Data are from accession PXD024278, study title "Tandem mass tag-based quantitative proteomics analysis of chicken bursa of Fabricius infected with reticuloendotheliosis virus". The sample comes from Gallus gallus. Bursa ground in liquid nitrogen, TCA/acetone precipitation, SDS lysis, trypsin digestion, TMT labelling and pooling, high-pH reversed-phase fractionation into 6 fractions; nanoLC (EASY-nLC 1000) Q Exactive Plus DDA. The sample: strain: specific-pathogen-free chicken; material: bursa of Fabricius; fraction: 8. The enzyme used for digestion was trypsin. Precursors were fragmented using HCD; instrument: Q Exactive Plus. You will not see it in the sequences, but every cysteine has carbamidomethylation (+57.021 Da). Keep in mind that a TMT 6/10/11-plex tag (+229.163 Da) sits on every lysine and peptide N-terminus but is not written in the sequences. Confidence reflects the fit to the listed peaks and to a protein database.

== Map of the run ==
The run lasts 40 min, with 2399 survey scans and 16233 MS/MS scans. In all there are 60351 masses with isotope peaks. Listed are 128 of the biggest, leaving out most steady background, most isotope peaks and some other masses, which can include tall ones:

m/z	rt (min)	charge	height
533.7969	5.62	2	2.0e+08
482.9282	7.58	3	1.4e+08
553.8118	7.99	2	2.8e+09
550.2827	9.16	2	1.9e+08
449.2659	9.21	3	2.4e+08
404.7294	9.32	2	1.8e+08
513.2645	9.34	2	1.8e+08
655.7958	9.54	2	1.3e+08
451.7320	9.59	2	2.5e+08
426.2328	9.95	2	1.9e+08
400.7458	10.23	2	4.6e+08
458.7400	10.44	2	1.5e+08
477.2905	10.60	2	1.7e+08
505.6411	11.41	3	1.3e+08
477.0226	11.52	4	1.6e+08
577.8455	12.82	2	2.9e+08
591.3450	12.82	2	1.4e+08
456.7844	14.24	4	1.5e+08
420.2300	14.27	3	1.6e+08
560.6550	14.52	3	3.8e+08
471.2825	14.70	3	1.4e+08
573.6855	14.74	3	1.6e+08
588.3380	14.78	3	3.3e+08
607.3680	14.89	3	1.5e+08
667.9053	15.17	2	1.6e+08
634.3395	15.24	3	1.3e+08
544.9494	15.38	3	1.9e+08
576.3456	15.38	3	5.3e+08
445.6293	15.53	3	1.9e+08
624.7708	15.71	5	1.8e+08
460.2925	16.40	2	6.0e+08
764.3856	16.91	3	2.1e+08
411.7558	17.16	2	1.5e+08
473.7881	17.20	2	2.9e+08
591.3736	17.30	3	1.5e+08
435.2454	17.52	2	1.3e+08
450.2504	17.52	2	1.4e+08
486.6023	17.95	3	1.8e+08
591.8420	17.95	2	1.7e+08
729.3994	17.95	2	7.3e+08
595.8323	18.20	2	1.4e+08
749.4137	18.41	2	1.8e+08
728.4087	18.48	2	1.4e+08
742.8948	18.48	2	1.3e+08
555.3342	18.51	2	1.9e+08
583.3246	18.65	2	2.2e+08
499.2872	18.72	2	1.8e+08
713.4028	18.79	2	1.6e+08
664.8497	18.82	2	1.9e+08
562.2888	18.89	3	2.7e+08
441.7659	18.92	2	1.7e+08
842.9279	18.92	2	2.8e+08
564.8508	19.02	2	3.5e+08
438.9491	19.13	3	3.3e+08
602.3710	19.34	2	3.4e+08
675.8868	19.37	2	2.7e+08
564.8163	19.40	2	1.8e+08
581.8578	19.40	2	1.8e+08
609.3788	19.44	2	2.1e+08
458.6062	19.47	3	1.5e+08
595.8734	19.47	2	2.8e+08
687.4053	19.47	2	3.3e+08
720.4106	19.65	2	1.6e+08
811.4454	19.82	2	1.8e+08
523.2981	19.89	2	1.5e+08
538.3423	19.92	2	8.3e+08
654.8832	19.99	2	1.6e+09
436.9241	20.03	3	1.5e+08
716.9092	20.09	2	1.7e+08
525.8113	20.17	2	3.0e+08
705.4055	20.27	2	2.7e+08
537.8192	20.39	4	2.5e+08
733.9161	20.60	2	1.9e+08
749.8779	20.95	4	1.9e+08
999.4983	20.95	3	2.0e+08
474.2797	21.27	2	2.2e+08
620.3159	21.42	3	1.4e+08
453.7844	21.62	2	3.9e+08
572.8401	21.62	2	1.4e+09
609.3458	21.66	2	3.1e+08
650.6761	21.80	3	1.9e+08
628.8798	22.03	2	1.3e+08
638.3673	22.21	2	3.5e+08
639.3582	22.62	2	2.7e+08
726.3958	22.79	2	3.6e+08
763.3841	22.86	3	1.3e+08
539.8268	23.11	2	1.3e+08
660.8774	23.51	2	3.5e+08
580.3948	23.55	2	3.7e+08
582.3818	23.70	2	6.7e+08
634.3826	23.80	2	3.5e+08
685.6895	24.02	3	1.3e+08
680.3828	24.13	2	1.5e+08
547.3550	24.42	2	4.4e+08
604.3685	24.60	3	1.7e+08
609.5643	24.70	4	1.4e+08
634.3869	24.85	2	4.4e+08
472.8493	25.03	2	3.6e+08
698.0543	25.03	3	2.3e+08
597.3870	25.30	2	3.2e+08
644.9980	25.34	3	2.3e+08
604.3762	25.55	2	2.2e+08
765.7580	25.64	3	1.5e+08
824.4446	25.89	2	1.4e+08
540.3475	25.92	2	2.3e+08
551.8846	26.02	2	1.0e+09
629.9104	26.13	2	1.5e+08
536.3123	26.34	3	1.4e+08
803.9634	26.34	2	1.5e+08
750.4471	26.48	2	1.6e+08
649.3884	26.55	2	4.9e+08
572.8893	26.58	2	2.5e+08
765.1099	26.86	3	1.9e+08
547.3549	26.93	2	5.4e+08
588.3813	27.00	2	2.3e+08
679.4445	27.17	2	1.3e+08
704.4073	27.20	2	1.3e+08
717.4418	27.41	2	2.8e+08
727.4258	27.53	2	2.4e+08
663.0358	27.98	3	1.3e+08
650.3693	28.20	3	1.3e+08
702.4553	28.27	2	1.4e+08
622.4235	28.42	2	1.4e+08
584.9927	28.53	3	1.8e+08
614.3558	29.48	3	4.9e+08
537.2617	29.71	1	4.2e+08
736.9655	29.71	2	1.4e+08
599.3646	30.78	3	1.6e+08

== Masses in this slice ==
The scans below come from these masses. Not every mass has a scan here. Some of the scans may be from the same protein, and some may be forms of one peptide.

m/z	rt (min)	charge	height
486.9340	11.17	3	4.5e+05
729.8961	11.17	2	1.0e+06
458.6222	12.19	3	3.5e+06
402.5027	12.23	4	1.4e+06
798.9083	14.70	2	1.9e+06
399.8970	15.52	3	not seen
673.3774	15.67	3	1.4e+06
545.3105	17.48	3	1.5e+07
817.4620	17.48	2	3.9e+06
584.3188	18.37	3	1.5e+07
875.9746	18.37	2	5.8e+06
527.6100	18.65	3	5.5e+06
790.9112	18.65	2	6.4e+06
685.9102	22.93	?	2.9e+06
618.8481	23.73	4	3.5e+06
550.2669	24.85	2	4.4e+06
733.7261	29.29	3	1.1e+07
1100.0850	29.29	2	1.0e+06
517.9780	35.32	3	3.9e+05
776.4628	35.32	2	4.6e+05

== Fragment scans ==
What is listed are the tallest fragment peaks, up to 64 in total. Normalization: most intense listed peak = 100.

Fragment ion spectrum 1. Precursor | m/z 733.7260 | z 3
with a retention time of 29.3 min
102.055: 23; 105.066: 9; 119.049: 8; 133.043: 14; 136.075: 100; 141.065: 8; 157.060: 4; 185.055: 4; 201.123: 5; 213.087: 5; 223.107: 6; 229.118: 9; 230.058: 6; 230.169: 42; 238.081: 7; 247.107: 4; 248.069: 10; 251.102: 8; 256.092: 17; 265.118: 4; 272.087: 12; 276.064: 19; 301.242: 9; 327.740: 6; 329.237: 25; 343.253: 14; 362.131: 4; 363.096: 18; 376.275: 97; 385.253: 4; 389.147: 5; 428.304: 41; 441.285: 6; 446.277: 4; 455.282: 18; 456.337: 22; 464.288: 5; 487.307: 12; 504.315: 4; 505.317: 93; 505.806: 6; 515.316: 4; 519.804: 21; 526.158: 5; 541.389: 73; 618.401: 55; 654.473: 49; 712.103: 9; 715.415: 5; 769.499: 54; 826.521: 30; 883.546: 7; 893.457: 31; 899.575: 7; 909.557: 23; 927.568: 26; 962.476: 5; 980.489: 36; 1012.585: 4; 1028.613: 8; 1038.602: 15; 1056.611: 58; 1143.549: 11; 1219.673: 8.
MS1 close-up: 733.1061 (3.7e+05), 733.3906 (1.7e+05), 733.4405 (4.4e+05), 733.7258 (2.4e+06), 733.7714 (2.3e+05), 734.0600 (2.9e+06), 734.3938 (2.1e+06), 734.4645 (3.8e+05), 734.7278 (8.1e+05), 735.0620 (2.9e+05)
Matched peaks:
mz,ion
376.275,y1 +K
505.317,y2 +E
618.401,y3 +L
893.457,y5 +CD
980.489,y6 +S
1143.549,y7 +Y
329.237,b1 +V
428.304,b2 +V
541.389,b3 +L
654.473,b4 +L
769.499,b5 +D
826.521,b6 +G
927.568,b7 +T
1056.611,b8 +E
1219.673,b9 +Y
487.307,y2-H2O
715.415,y4-H2O
962.476,y6-H2O
909.557,b7-H2O
1038.602,b8-H2O
301.242,a1
899.575,a7
1028.613,a8
201.123,LD-CO internal
223.107,YS-CO internal
229.118,LD internal
230.058,SC-H2O internal
248.069,SC internal
251.102,YS internal
276.064,CD internal
363.096,SCD internal
389.147,CDL internal
526.158,YSCD internal
102.055,imm. E
133.043,imm. C(cam)
136.075,imm. Y
230.169,cleaved tag
Matches:
1. VVLLDGTEYSCDLEK: confident

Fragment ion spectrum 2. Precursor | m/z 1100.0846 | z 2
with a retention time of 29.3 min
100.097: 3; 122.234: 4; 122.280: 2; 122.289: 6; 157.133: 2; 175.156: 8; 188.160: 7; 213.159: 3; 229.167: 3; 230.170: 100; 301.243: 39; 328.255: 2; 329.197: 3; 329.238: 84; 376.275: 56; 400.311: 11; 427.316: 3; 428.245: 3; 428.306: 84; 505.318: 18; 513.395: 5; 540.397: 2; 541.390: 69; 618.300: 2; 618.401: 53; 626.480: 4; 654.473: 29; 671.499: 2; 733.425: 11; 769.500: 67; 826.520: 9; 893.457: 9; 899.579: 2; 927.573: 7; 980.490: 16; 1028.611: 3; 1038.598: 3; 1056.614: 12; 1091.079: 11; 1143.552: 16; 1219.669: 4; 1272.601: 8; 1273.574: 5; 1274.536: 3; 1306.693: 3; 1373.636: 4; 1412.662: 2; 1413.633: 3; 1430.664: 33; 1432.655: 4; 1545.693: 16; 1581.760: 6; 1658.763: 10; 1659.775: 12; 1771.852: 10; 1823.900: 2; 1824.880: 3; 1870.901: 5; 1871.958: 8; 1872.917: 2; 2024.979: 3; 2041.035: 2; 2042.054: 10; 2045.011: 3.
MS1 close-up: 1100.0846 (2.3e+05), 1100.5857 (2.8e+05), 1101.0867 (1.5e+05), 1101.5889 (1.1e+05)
Same neutral mass as scan 1, in a different charge state and at about the same time. Shared peaks include scan 1's b8, b9, y1, y2, y3, y5, y6 and y7.
Matched peaks:
mz,ion
376.275,y1 +K
505.318,y2 +E
618.401,y3 +L
733.425,y4 +D
893.457,y5 +C
980.490,y6 +S
1143.552,y7 +Y
1272.601,y8 +E
1373.636,y9 +T
1430.664,y10 +G
1545.693,y11 +D
1658.763,y12 +L
1771.852,y13 +L
329.238,b1 +V
428.306,b2 +V
541.390,b3 +L
654.473,b4 +L
769.500,b5 +D
826.520,b6 +G
927.573,b7 +T
1056.614,b8 +E
1219.669,b9 +Y
1306.693,b10 +S
1581.760,b12 +CD
1823.900,b14 +LE
1412.662,y10-H2O
1413.633,y10-NH3
1038.598,b8-H2O
301.243,a1
400.311,a2
513.395,a3
626.480,a4
899.579,a7
1028.611,a8
1091.079,p-H2O²⁺
213.159,VL internal
230.170,cleaved tag
1659.775,y12 iso1
Matches:
1. VVLLDGTEYSCDLEK: confident

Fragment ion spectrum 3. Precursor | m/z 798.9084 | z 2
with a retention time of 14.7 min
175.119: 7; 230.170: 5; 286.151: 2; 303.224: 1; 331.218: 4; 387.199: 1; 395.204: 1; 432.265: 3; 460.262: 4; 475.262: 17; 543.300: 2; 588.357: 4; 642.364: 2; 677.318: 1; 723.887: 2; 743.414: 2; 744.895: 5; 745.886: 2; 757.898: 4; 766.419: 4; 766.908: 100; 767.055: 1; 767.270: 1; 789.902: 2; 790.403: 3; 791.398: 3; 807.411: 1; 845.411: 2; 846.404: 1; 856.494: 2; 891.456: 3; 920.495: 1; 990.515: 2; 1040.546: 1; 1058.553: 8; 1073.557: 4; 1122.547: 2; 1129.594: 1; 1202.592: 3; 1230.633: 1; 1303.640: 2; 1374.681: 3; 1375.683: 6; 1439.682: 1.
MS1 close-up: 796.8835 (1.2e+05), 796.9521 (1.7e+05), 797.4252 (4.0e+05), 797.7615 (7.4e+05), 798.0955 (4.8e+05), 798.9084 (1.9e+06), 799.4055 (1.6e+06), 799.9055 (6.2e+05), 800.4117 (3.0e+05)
Matched peaks:
mz,ion
175.119,y1 +R
475.262,y4 +ATQ
677.318,y6 +SD
790.403,y7 +I
891.456,y8 +T
990.515,y9 +V
331.218,b1 +T
460.262,b2 +E
807.411,b5 +M[+15.9949]VT
920.495,b6 +I
1122.547,b8 +SD
286.151,y2-NH3
387.199,y3-NH3
1073.557,y10-CH4SO
1202.592,y11-CH4SO
543.300,b3-CH4SO
642.364,b4-CH4SO
743.414,b5-CH4SO
856.494,b6-CH4SO
1058.553,b8-CH4SO
1129.594,b9-CH4SO
1230.633,b10-CH4SO
303.224,a1
432.265,a2
766.908,p-CH4SO²⁺
789.902,p-H2O²⁺
230.170,cleaved tag
Matches:
1. TEM[+15.9949]VTISDATQR: confident

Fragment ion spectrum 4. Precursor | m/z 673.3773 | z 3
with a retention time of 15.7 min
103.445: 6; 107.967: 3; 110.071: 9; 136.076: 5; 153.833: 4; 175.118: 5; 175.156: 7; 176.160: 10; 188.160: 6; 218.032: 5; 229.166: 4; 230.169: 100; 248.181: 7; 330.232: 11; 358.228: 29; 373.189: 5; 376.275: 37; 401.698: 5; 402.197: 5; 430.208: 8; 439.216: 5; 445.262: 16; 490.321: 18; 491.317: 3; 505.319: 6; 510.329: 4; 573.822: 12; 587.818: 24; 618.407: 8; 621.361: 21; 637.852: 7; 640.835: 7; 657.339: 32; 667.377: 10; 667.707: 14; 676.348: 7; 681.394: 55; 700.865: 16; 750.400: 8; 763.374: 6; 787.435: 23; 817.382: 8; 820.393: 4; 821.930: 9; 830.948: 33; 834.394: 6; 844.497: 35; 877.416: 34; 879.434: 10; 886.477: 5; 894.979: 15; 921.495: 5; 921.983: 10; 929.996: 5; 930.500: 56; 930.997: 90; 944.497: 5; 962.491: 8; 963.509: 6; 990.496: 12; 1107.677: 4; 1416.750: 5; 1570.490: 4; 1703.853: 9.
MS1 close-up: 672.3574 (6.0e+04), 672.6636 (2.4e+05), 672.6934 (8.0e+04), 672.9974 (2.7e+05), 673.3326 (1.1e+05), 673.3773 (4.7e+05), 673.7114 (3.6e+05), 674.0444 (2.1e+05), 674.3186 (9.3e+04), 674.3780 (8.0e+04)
Matched peaks:
mz,ion
376.275,y1 +K
505.319,y2 +E
618.407,y3 +I
844.497,y5 +PE
681.394,y7²⁺ +CK
787.435,y9²⁺ +PD
830.948,y10²⁺ +S
358.228,b1 +Q
445.262,b2 +S
657.339,b4 +PD
587.818,b6²⁺ +CK
700.865,b8²⁺ +PE
821.930,b10²⁺ +IE
330.232,a1
667.377,p-H2O³⁺
667.707,p-NH3³⁺
230.169,cleaved tag
Matches:
1. QSPDCKPEIEK: confident
Probably mixed in: TSSGGGSGGLM[+15.9949]EEMNK/3 at m/z 672.66, with y2 490.321, y3 621.361, b6 676.348, y4 750.400, b7 763.374, b9 877.416

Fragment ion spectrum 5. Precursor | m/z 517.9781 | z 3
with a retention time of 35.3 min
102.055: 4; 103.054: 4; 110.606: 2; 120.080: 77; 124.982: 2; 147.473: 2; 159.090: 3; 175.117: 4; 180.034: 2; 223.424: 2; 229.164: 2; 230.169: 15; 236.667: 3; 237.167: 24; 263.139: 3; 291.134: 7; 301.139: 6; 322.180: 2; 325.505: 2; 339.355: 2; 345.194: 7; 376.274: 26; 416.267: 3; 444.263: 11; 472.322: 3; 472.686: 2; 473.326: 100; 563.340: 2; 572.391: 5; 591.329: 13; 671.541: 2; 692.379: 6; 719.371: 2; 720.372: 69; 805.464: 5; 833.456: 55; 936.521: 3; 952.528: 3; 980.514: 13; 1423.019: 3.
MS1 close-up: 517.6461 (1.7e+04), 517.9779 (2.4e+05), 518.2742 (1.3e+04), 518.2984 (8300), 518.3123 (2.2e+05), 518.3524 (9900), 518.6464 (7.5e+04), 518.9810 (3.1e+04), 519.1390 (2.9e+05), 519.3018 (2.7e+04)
Matched peaks:
mz,ion
376.274,y1 +K
473.326,y2 +P
237.167,y2²⁺
572.391,y3 +V
345.194,b1 +D
444.263,b2 +V
591.329,b3 +F
720.372,b4 +E
833.456,b5 +L
980.514,b6 +F
416.267,a2
563.340,a3
692.379,a4
805.464,a5
952.528,a6
102.055,imm. E
120.080,imm. F
230.169,cleaved tag
Matches:
1. DVFELFVPK: confident

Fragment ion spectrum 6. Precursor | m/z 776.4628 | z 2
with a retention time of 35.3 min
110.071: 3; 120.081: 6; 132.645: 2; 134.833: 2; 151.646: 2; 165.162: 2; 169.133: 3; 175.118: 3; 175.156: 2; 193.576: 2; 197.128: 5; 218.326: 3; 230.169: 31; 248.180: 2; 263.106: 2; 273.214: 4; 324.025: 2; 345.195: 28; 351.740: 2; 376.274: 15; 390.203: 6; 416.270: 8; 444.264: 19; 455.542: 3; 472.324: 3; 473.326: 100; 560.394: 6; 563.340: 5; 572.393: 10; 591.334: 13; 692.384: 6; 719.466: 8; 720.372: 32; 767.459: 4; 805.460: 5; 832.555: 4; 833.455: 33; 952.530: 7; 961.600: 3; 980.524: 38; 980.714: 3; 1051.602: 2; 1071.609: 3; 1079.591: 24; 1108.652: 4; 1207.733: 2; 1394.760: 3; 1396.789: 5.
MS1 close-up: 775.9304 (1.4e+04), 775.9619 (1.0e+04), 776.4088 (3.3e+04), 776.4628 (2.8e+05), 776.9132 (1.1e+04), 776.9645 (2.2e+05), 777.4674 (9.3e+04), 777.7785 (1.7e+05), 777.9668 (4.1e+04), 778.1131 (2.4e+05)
Same neutral mass as scan 5, at another charge and at about the same time. Shared peaks include scan 5's b2, b3, b4, b5, b6, y1, y2 and y3.
Matched peaks:
mz,ion
376.274,y1 +K
473.326,y2 +P
572.393,y3 +V
719.466,y4 +F
1108.652,y7 +FEL
1207.733,y8 +V
345.195,b1 +D
444.264,b2 +V
591.334,b3 +F
720.372,b4 +E
833.455,b5 +L
980.524,b6 +F
1079.591,b7 +V
416.270,a2
563.340,a3
805.460,a5
952.530,a6
1051.602,a7
767.459,p-H2O²⁺
169.133,VP-CO internal
197.128,VP internal
390.203,FEL internal
120.081,imm. F
230.169,cleaved tag
Matches:
1. DVFELFVPK: confident

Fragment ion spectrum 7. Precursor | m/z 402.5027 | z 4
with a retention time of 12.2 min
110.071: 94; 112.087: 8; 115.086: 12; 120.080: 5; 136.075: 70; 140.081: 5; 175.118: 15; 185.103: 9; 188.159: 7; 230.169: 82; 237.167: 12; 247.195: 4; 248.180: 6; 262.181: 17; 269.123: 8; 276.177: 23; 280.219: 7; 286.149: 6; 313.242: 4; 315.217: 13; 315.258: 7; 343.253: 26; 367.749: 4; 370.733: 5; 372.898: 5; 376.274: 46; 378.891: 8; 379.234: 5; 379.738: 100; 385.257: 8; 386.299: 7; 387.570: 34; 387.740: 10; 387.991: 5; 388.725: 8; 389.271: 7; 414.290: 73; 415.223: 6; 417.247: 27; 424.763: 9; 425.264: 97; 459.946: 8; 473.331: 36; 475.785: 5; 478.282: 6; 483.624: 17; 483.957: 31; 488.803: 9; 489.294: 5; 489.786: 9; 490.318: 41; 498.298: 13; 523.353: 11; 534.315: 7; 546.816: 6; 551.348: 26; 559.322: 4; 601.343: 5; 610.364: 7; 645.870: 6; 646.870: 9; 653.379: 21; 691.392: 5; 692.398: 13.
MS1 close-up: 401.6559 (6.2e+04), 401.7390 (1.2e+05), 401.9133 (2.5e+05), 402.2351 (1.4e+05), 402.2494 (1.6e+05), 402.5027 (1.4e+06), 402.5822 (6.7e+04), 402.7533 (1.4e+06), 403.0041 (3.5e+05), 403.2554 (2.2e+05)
Matched peaks:
mz,ion
376.274,y1 +K
473.331,y2 +P
237.167,y2²⁺
315.217,y3²⁺ +R
379.738,y4²⁺ +E
367.749,b2²⁺ +KF
425.264,b3²⁺ +D
489.786,b4²⁺ +E
378.891,b5³⁺ +R
370.733,y4-H2O²⁺
559.322,b5-NH3²⁺
112.087,imm. R-NH3
120.080,imm. F
230.169,cleaved tag
Matches:
1. KFDERPK: confident

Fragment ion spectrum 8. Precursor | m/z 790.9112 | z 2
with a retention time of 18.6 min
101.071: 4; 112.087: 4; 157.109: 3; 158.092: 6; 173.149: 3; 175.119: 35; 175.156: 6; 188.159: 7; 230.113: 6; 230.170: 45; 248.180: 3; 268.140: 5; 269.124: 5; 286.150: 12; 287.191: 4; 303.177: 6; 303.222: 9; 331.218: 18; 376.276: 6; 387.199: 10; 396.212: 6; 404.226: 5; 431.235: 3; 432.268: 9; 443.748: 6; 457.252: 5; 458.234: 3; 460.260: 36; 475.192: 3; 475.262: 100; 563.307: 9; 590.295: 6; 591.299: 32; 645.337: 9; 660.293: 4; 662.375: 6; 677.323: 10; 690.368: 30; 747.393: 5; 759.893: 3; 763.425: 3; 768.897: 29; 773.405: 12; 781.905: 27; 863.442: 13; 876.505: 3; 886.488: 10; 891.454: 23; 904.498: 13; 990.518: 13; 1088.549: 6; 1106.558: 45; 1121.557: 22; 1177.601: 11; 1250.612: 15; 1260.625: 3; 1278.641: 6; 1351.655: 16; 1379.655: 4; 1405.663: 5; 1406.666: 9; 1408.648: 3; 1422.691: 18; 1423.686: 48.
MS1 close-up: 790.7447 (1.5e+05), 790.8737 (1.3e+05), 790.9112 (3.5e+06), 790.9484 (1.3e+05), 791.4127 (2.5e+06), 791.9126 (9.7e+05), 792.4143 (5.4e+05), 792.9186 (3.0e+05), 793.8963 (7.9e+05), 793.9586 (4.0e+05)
Compared with scan 3, the neutral mass is about 15.99 Da lighter. The peaks in common include scan 3's b1, b2, y1, y4, y6, y8 and y9. Shifted by that mass: scan 3's b6 to 904.498, b8 to 1106.558.
Matched peaks:
mz,ion
175.119,y1 +R
303.177,y2 +Q
404.226,y3 +T
475.262,y4 +A
590.295,y5 +D
677.323,y6 +S
891.454,y8 +TI
990.518,y9 +V
1121.557,y10 +M
1250.612,y11 +E
331.218,b1 +T
460.260,b2 +E
591.299,b3 +M
690.368,b4 +V
904.498,b6 +TI
1106.558,b8 +SD
1177.601,b9 +A
1278.641,b10 +T
157.109,y1-H2O
158.092,y1-NH3
286.150,y2-NH3
387.199,y3-NH3
457.252,y4-H2O
458.234,y4-NH3
660.293,y6-NH3
773.405,b5-H2O
886.488,b6-H2O
1088.549,b8-H2O
1260.625,b10-H2O
303.222,a1
432.268,a2
563.307,a3
662.375,a4
876.505,a6
781.905,p-H2O²⁺
230.113,TQ internal
101.071,imm. Q
112.087,imm. R-NH3
230.170,cleaved tag
Matches:
1. TEMVTISDATQR: confident

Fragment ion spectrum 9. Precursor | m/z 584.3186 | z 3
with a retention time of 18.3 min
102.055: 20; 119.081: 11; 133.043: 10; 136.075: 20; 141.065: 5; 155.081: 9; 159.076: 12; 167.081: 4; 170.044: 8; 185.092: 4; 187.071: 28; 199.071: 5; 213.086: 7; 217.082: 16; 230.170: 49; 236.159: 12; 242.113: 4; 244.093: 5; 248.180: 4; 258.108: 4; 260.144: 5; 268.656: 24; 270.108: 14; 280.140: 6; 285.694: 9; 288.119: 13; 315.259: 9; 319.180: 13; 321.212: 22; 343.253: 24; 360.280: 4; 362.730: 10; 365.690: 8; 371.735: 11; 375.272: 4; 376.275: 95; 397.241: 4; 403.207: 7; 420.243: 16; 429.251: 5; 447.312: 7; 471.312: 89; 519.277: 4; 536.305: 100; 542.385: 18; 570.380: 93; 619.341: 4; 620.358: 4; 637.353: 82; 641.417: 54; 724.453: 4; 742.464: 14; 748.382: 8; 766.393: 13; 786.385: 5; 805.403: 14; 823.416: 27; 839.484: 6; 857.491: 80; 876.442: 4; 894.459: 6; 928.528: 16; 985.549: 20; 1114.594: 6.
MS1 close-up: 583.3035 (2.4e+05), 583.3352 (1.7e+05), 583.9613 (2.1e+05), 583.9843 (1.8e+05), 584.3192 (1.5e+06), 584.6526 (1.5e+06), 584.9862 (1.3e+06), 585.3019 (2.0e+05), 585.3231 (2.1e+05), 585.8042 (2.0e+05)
Matched peaks:
mz,ion
376.275,y1 +K
536.305,y2 +C
268.656,y2²⁺
637.353,y3 +T
319.180,y3²⁺
766.393,y4 +E
823.416,y5 +G
894.459,y6 +A
343.253,b1 +I
471.312,b2 +Q
570.380,b3 +V
641.417,b4 +A
742.464,b5 +T
857.491,b6 +D
928.528,b7 +A
985.549,b8 +G
1114.594,b9 +E
519.277,y2-NH3
260.144,y2-NH3²⁺
619.341,y3-H2O
748.382,y4-H2O
805.403,y5-H2O
403.207,y5-H2O²⁺
876.442,y6-H2O
724.453,b5-H2O
839.484,b6-H2O
315.259,a1
542.385,a3
159.076,DA-CO internal
187.071,DA internal
199.071,TD-H2O internal
217.082,TD internal
244.093,DAG internal
258.108,AGE internal
270.108,ATD-H2O internal
288.119,ATD internal
102.055,imm. E
133.043,imm. C(cam)
230.170,cleaved tag
Matches:
1. IQVATDAGETCK: confident

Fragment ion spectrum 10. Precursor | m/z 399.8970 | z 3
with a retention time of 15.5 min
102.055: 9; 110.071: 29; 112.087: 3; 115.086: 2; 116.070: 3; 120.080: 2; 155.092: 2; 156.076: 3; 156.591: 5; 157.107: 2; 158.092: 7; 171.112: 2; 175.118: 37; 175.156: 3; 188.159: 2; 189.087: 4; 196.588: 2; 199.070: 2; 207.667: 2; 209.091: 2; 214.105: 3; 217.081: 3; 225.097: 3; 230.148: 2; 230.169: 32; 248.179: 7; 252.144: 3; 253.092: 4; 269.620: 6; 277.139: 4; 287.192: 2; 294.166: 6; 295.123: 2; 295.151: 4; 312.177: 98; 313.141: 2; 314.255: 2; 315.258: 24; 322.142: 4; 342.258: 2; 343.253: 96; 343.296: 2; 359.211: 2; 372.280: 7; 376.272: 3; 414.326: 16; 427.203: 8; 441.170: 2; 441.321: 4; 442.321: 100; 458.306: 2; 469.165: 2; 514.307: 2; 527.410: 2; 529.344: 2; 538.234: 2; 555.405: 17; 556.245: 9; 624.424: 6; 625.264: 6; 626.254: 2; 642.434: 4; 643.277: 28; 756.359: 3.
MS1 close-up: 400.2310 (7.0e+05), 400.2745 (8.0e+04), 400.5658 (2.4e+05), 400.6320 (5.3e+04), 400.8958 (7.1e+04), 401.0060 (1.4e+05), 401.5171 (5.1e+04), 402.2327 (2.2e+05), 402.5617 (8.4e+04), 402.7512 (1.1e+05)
Matched peaks:
mz,ion
175.118,y1 +R
312.177,y2 +H
156.591,y2²⁺
427.203,y3 +D
214.105,y3²⁺
556.245,y4 +E
643.277,y5 +S
322.142,y5²⁺
756.359,y6 +L
343.253,b1 +L
442.321,b2 +V
555.405,b3 +L
642.434,b4 +S
157.107,y1-H2O
158.092,y1-NH3
294.166,y2-H2O
295.151,y2-NH3
538.234,y4-H2O
269.620,y4-H2O²⁺
625.264,y5-H2O
626.254,y5-NH3
313.141,y5-H2O²⁺
624.424,b4-H2O
315.258,a1
414.326,a2
527.410,a3
189.087,SE-CO internal
199.070,SE-H2O internal
217.081,SE internal
225.097,DH-CO internal
253.092,DH internal
469.165,SEDH internal
102.055,imm. E
110.071,imm. H
112.087,imm. R-NH3
230.169,cleaved tag
Matches:
1. LVLSEDHR: confident

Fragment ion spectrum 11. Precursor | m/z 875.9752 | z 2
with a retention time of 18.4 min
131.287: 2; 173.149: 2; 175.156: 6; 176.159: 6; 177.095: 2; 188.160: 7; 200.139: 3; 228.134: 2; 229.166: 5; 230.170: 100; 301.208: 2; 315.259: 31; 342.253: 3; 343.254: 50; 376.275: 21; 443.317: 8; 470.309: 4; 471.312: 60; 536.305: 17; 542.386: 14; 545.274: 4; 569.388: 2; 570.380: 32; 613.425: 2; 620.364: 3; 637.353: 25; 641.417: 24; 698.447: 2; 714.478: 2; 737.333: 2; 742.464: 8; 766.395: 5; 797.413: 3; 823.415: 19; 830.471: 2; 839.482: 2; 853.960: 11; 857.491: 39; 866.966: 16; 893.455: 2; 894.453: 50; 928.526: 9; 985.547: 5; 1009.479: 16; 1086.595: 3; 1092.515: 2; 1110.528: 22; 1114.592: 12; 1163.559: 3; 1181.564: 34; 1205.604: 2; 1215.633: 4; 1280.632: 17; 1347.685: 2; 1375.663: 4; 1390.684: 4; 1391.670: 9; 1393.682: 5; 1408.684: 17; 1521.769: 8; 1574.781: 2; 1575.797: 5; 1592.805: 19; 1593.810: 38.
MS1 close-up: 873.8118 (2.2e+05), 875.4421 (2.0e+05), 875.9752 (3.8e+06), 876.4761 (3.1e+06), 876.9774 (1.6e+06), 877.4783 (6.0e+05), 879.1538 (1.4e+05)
The same neutral mass as scan 9, in a different charge state and at about the same time. The peaks in common include that scan's b8, b9, y1, y2, y3, y4, y5 and y6.
Matched peaks:
mz,ion
376.275,y1 +K
536.305,y2 +C
637.353,y3 +T
766.395,y4 +E
823.415,y5 +G
894.453,y6 +A
1009.479,y7 +D
1110.528,y8 +T
1181.564,y9 +A
1280.632,y10 +V
1408.684,y11 +Q
343.254,b1 +I
471.312,b2 +Q
570.380,b3 +V
641.417,b4 +A
742.464,b5 +T
857.491,b6 +D
928.526,b7 +A
985.547,b8 +G
1114.592,b9 +E
1215.633,b10 +T
1375.663,b11 +C
1092.515,y8-H2O
1163.559,y9-H2O
1390.684,y11-H2O
1391.670,y11-NH3
839.482,b6-H2O
315.259,a1
443.317,a2
542.386,a3
613.425,a4
1086.595,a9
866.966,p-H2O²⁺
200.139,QV-CO internal
228.134,QV internal
230.170,cleaved tag
Matches:
1. IQVATDAGETCK: confident

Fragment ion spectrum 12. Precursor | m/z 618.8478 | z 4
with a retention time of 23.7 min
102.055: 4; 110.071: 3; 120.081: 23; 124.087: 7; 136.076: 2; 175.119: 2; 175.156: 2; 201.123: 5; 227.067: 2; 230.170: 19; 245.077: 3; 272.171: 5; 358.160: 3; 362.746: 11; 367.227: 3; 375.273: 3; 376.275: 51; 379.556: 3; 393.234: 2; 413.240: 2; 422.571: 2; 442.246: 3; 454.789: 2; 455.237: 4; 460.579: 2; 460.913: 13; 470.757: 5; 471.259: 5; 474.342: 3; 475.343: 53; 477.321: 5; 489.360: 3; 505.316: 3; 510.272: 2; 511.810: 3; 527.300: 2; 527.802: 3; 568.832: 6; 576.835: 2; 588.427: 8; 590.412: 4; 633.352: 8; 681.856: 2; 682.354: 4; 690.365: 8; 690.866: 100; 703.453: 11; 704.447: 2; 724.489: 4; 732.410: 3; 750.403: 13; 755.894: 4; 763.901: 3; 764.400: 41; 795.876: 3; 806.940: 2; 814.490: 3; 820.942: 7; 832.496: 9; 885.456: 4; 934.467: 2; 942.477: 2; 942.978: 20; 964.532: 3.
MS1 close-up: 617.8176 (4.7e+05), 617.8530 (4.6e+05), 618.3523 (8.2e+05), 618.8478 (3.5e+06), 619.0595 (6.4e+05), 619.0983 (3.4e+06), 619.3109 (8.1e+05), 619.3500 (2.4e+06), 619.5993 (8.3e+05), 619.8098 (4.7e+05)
Matched peaks:
mz,ion
376.275,y1 +K
475.343,y2 +V
588.427,y3 +I
703.453,y4 +D
832.496,y5 +E
367.227,b1 +H
724.489,b2 +K
362.746,b2²⁺
454.789,b4²⁺ +PS
511.810,b5²⁺ +N
568.832,b6²⁺ +N
379.556,b6³⁺
633.352,b7²⁺ +E
422.571,b7³⁺
690.866,b8²⁺ +D
460.913,b8³⁺
764.400,b9²⁺ +F
820.942,b10²⁺ +I
885.456,b11²⁺ +E
942.978,b12²⁺ +D
814.490,y5-H2O
681.856,b8-H2O²⁺
682.354,b8-NH3²⁺
755.894,b9-NH3²⁺
934.467,b12-NH3²⁺
227.067,ED-H2O internal
245.077,ED internal
358.160,IED internal
102.055,imm. E
110.071,imm. H
120.081,imm. F
230.170,cleaved tag
Matches:
1. HKPSNNEDFIEDIVK: confident

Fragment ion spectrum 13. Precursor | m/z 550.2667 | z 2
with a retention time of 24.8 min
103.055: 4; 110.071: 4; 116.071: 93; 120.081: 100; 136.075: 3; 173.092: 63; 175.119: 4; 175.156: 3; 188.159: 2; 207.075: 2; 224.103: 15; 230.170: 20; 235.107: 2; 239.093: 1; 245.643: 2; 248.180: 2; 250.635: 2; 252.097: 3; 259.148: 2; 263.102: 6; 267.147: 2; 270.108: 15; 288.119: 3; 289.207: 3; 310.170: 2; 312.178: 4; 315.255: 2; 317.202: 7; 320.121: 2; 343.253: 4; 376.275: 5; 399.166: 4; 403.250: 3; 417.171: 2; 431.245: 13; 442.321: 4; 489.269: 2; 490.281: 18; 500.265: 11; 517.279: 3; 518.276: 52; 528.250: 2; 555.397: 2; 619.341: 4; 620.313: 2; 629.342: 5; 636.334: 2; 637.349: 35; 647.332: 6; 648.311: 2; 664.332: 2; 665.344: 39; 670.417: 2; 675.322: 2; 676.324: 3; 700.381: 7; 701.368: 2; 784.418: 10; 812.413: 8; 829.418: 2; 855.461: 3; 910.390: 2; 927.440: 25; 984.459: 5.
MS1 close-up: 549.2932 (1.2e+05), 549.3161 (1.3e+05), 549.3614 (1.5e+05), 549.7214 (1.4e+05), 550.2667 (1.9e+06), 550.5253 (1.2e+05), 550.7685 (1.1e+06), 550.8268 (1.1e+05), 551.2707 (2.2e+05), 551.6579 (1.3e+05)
Matched peaks:
mz,ion
116.071,y1 +P
173.092,y2 +G
288.119,y3 +D
317.202,b1 +S
431.245,b2 +N
518.276,b3 +S
665.344,b4 +F
812.413,b5 +F
927.440,b6 +D
984.459,b7 +G
270.108,y3-H2O
500.265,b3-H2O
647.332,b4-H2O
289.207,a1
403.250,a2
490.281,a3
637.349,a4
784.418,a5
235.107,SF internal
263.102,FD internal
120.081,imm. F
230.170,cleaved tag
Matches:
1. SNSFFDGP: confident

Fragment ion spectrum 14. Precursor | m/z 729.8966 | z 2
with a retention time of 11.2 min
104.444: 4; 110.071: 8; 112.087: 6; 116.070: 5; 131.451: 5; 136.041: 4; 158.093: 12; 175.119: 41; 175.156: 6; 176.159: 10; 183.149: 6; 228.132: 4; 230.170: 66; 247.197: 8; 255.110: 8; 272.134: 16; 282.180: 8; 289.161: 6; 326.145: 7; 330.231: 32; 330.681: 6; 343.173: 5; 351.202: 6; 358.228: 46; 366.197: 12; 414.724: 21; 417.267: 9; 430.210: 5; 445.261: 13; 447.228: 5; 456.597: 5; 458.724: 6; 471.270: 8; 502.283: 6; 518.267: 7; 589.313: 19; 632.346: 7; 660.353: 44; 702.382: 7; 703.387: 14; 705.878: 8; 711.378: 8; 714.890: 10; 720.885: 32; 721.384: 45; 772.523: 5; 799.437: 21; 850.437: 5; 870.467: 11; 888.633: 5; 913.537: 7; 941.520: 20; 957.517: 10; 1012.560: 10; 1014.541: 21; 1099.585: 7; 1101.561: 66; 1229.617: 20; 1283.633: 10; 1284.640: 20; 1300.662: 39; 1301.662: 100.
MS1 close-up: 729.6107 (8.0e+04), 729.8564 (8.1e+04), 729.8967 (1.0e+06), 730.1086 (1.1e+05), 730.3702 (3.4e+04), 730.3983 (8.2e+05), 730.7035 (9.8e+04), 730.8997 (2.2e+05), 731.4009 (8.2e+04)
Matched peaks:
mz,ion
175.119,y1 +R
289.161,y2 +N
447.228,y4 +SA
518.267,y5 +A
799.437,y8 +APL
870.467,y9 +A
957.517,y10 +S
1014.541,y11 +G
1101.561,y12 +S
358.228,b1 +Q
445.261,b2 +S
502.283,b3 +G
589.313,b4 +S
660.353,b5 +A
941.520,b8 +APL
1012.560,b9 +A
1099.585,b10 +S
158.093,y1-NH3
272.134,y2-NH3
343.173,y3-NH3
430.210,y4-NH3
711.378,y7-NH3
330.231,a1
417.267,a2
720.885,p-H2O²⁺
721.384,p-NH3²⁺
282.180,APL internal
112.087,imm. R-NH3
230.170,cleaved tag
Matches:
1. QSGSAAPLASANR: confident

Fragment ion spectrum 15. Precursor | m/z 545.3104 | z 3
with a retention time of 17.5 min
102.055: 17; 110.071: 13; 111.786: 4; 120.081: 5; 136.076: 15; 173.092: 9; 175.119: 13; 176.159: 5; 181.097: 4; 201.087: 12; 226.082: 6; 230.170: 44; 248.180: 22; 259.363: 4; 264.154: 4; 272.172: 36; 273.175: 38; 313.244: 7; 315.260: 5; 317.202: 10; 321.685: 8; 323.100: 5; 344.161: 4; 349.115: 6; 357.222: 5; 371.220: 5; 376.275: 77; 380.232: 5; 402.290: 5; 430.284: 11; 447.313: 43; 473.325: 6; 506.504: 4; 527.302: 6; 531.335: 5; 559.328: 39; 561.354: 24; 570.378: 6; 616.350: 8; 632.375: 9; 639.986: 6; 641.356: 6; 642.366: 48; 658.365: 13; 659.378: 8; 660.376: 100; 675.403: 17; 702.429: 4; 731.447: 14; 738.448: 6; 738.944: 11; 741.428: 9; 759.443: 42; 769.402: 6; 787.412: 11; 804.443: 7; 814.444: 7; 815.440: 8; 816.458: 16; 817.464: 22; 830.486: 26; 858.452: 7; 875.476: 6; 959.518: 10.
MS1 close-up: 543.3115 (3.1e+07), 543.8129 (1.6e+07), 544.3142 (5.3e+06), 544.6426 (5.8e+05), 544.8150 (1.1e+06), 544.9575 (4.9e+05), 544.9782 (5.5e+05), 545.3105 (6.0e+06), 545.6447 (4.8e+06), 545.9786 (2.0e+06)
Matched peaks:
mz,ion
376.275,y1 +K
447.313,y2 +A
561.354,y3 +N
675.403,y4 +N
804.443,y5 +E
875.476,y6 +A
317.202,b1 +S
430.284,b2 +L
559.328,b3 +E
660.376,b4 +T
759.443,b5 +V
830.486,b6 +A
959.518,b7 +E
658.365,y4-NH3
787.412,y5-NH3
858.452,y6-NH3
642.366,b4-H2O
741.428,b5-H2O
402.290,a2
531.335,a3
731.447,a5
817.464,p²⁺
173.092,AE-CO internal
201.087,AE internal
102.055,imm. E
230.170,cleaved tag
Matches:
1. SLETVAENNAK: confident

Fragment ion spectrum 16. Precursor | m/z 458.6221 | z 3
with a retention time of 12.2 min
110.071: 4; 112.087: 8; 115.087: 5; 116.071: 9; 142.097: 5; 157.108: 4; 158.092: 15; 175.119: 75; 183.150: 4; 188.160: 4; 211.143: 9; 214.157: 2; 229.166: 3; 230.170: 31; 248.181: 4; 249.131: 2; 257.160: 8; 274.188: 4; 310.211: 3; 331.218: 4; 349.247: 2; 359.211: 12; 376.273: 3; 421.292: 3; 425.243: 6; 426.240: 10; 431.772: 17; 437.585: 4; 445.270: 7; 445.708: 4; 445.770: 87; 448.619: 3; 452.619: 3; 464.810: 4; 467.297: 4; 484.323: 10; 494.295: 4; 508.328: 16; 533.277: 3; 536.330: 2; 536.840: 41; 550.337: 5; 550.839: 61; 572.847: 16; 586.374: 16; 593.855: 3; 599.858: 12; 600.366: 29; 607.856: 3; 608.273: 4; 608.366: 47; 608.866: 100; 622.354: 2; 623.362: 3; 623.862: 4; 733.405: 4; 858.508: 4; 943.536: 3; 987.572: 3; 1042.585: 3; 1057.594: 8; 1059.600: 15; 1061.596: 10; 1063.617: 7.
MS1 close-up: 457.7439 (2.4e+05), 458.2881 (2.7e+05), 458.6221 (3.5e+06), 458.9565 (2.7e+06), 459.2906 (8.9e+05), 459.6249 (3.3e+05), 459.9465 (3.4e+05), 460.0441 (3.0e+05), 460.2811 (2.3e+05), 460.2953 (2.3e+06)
Matched peaks:
mz,ion
175.119,y1 +R
274.188,y2 +V
484.323,y4 +PL
421.292,y5²⁺ +K
464.810,y6²⁺ +S
310.211,y6³⁺
508.328,y7²⁺ +S
359.211,b1 +E
533.277,b3 +SS
445.770,b4²⁺ +K
987.572,b5 +P
494.295,b5²⁺
550.839,b6²⁺ +L
600.366,b7²⁺ +V
157.108,y1-H2O
158.092,y1-NH3
257.160,y2-NH3
467.297,y4-NH3
331.218,a1
452.619,p-H2O³⁺
183.150,PL-CO internal
211.143,PL internal
112.087,imm. R-NH3
230.170,cleaved tag
Matches:
1. ESSKPLVR: confident

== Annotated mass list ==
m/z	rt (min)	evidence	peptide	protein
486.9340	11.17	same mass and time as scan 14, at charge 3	QSGSAAPLASANR	CEP170
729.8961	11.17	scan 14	QSGSAAPLASANR	CEP170
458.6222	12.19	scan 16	ESSKPLVR	CEP170
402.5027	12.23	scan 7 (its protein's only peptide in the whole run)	KFDERPK	NUFIP2 (rests on one peptide)
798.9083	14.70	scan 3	TEM[+15.9949]VTISDATQR	EPB41L2
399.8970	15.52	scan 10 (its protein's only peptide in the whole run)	LVLSEDHR	TRIM39.2 (rests on one peptide)
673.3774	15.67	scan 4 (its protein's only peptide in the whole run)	QSPDCKPEIEK	RAD54L (rests on one peptide)
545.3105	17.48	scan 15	SLETVAENNAK	EPB41L2
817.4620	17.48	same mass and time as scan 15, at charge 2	SLETVAENNAK	EPB41L2
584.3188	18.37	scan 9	IQVATDAGETCK	EPB41L2
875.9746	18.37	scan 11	IQVATDAGETCK	EPB41L2
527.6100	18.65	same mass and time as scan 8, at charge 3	TEMVTISDATQR	EPB41L2
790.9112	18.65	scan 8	TEMVTISDATQR	EPB41L2
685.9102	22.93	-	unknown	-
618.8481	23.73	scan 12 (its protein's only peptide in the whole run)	HKPSNNEDFIEDIVK	RECQL (rests on one peptide)
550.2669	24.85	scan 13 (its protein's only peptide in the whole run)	SNSFFDGP	FAM192A (rests on one peptide)
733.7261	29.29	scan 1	VVLLDGTEYSCDLEK	EPB41L2
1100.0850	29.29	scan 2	VVLLDGTEYSCDLEK	EPB41L2
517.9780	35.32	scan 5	DVFELFVPK	PAPSS2
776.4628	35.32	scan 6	DVFELFVPK	PAPSS2

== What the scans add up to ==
- Scans 1, 2, 3, 8, 9, 11 and 15: 4 peptides of Erythrocyte membrane protein band 4.1 like 2 (EPB41L2, A0A8V0XPT4). These scans cover residues 127-137, 203-217, 921-932 and 1080-1091 of its 1210 residues.
- Scans 14 and 16: 2 peptides of Centrosomal protein 170 (CEP170, A0A8V0Y6Y2). These scans cover residues 673-680 and 704-716 of its 1434 residues.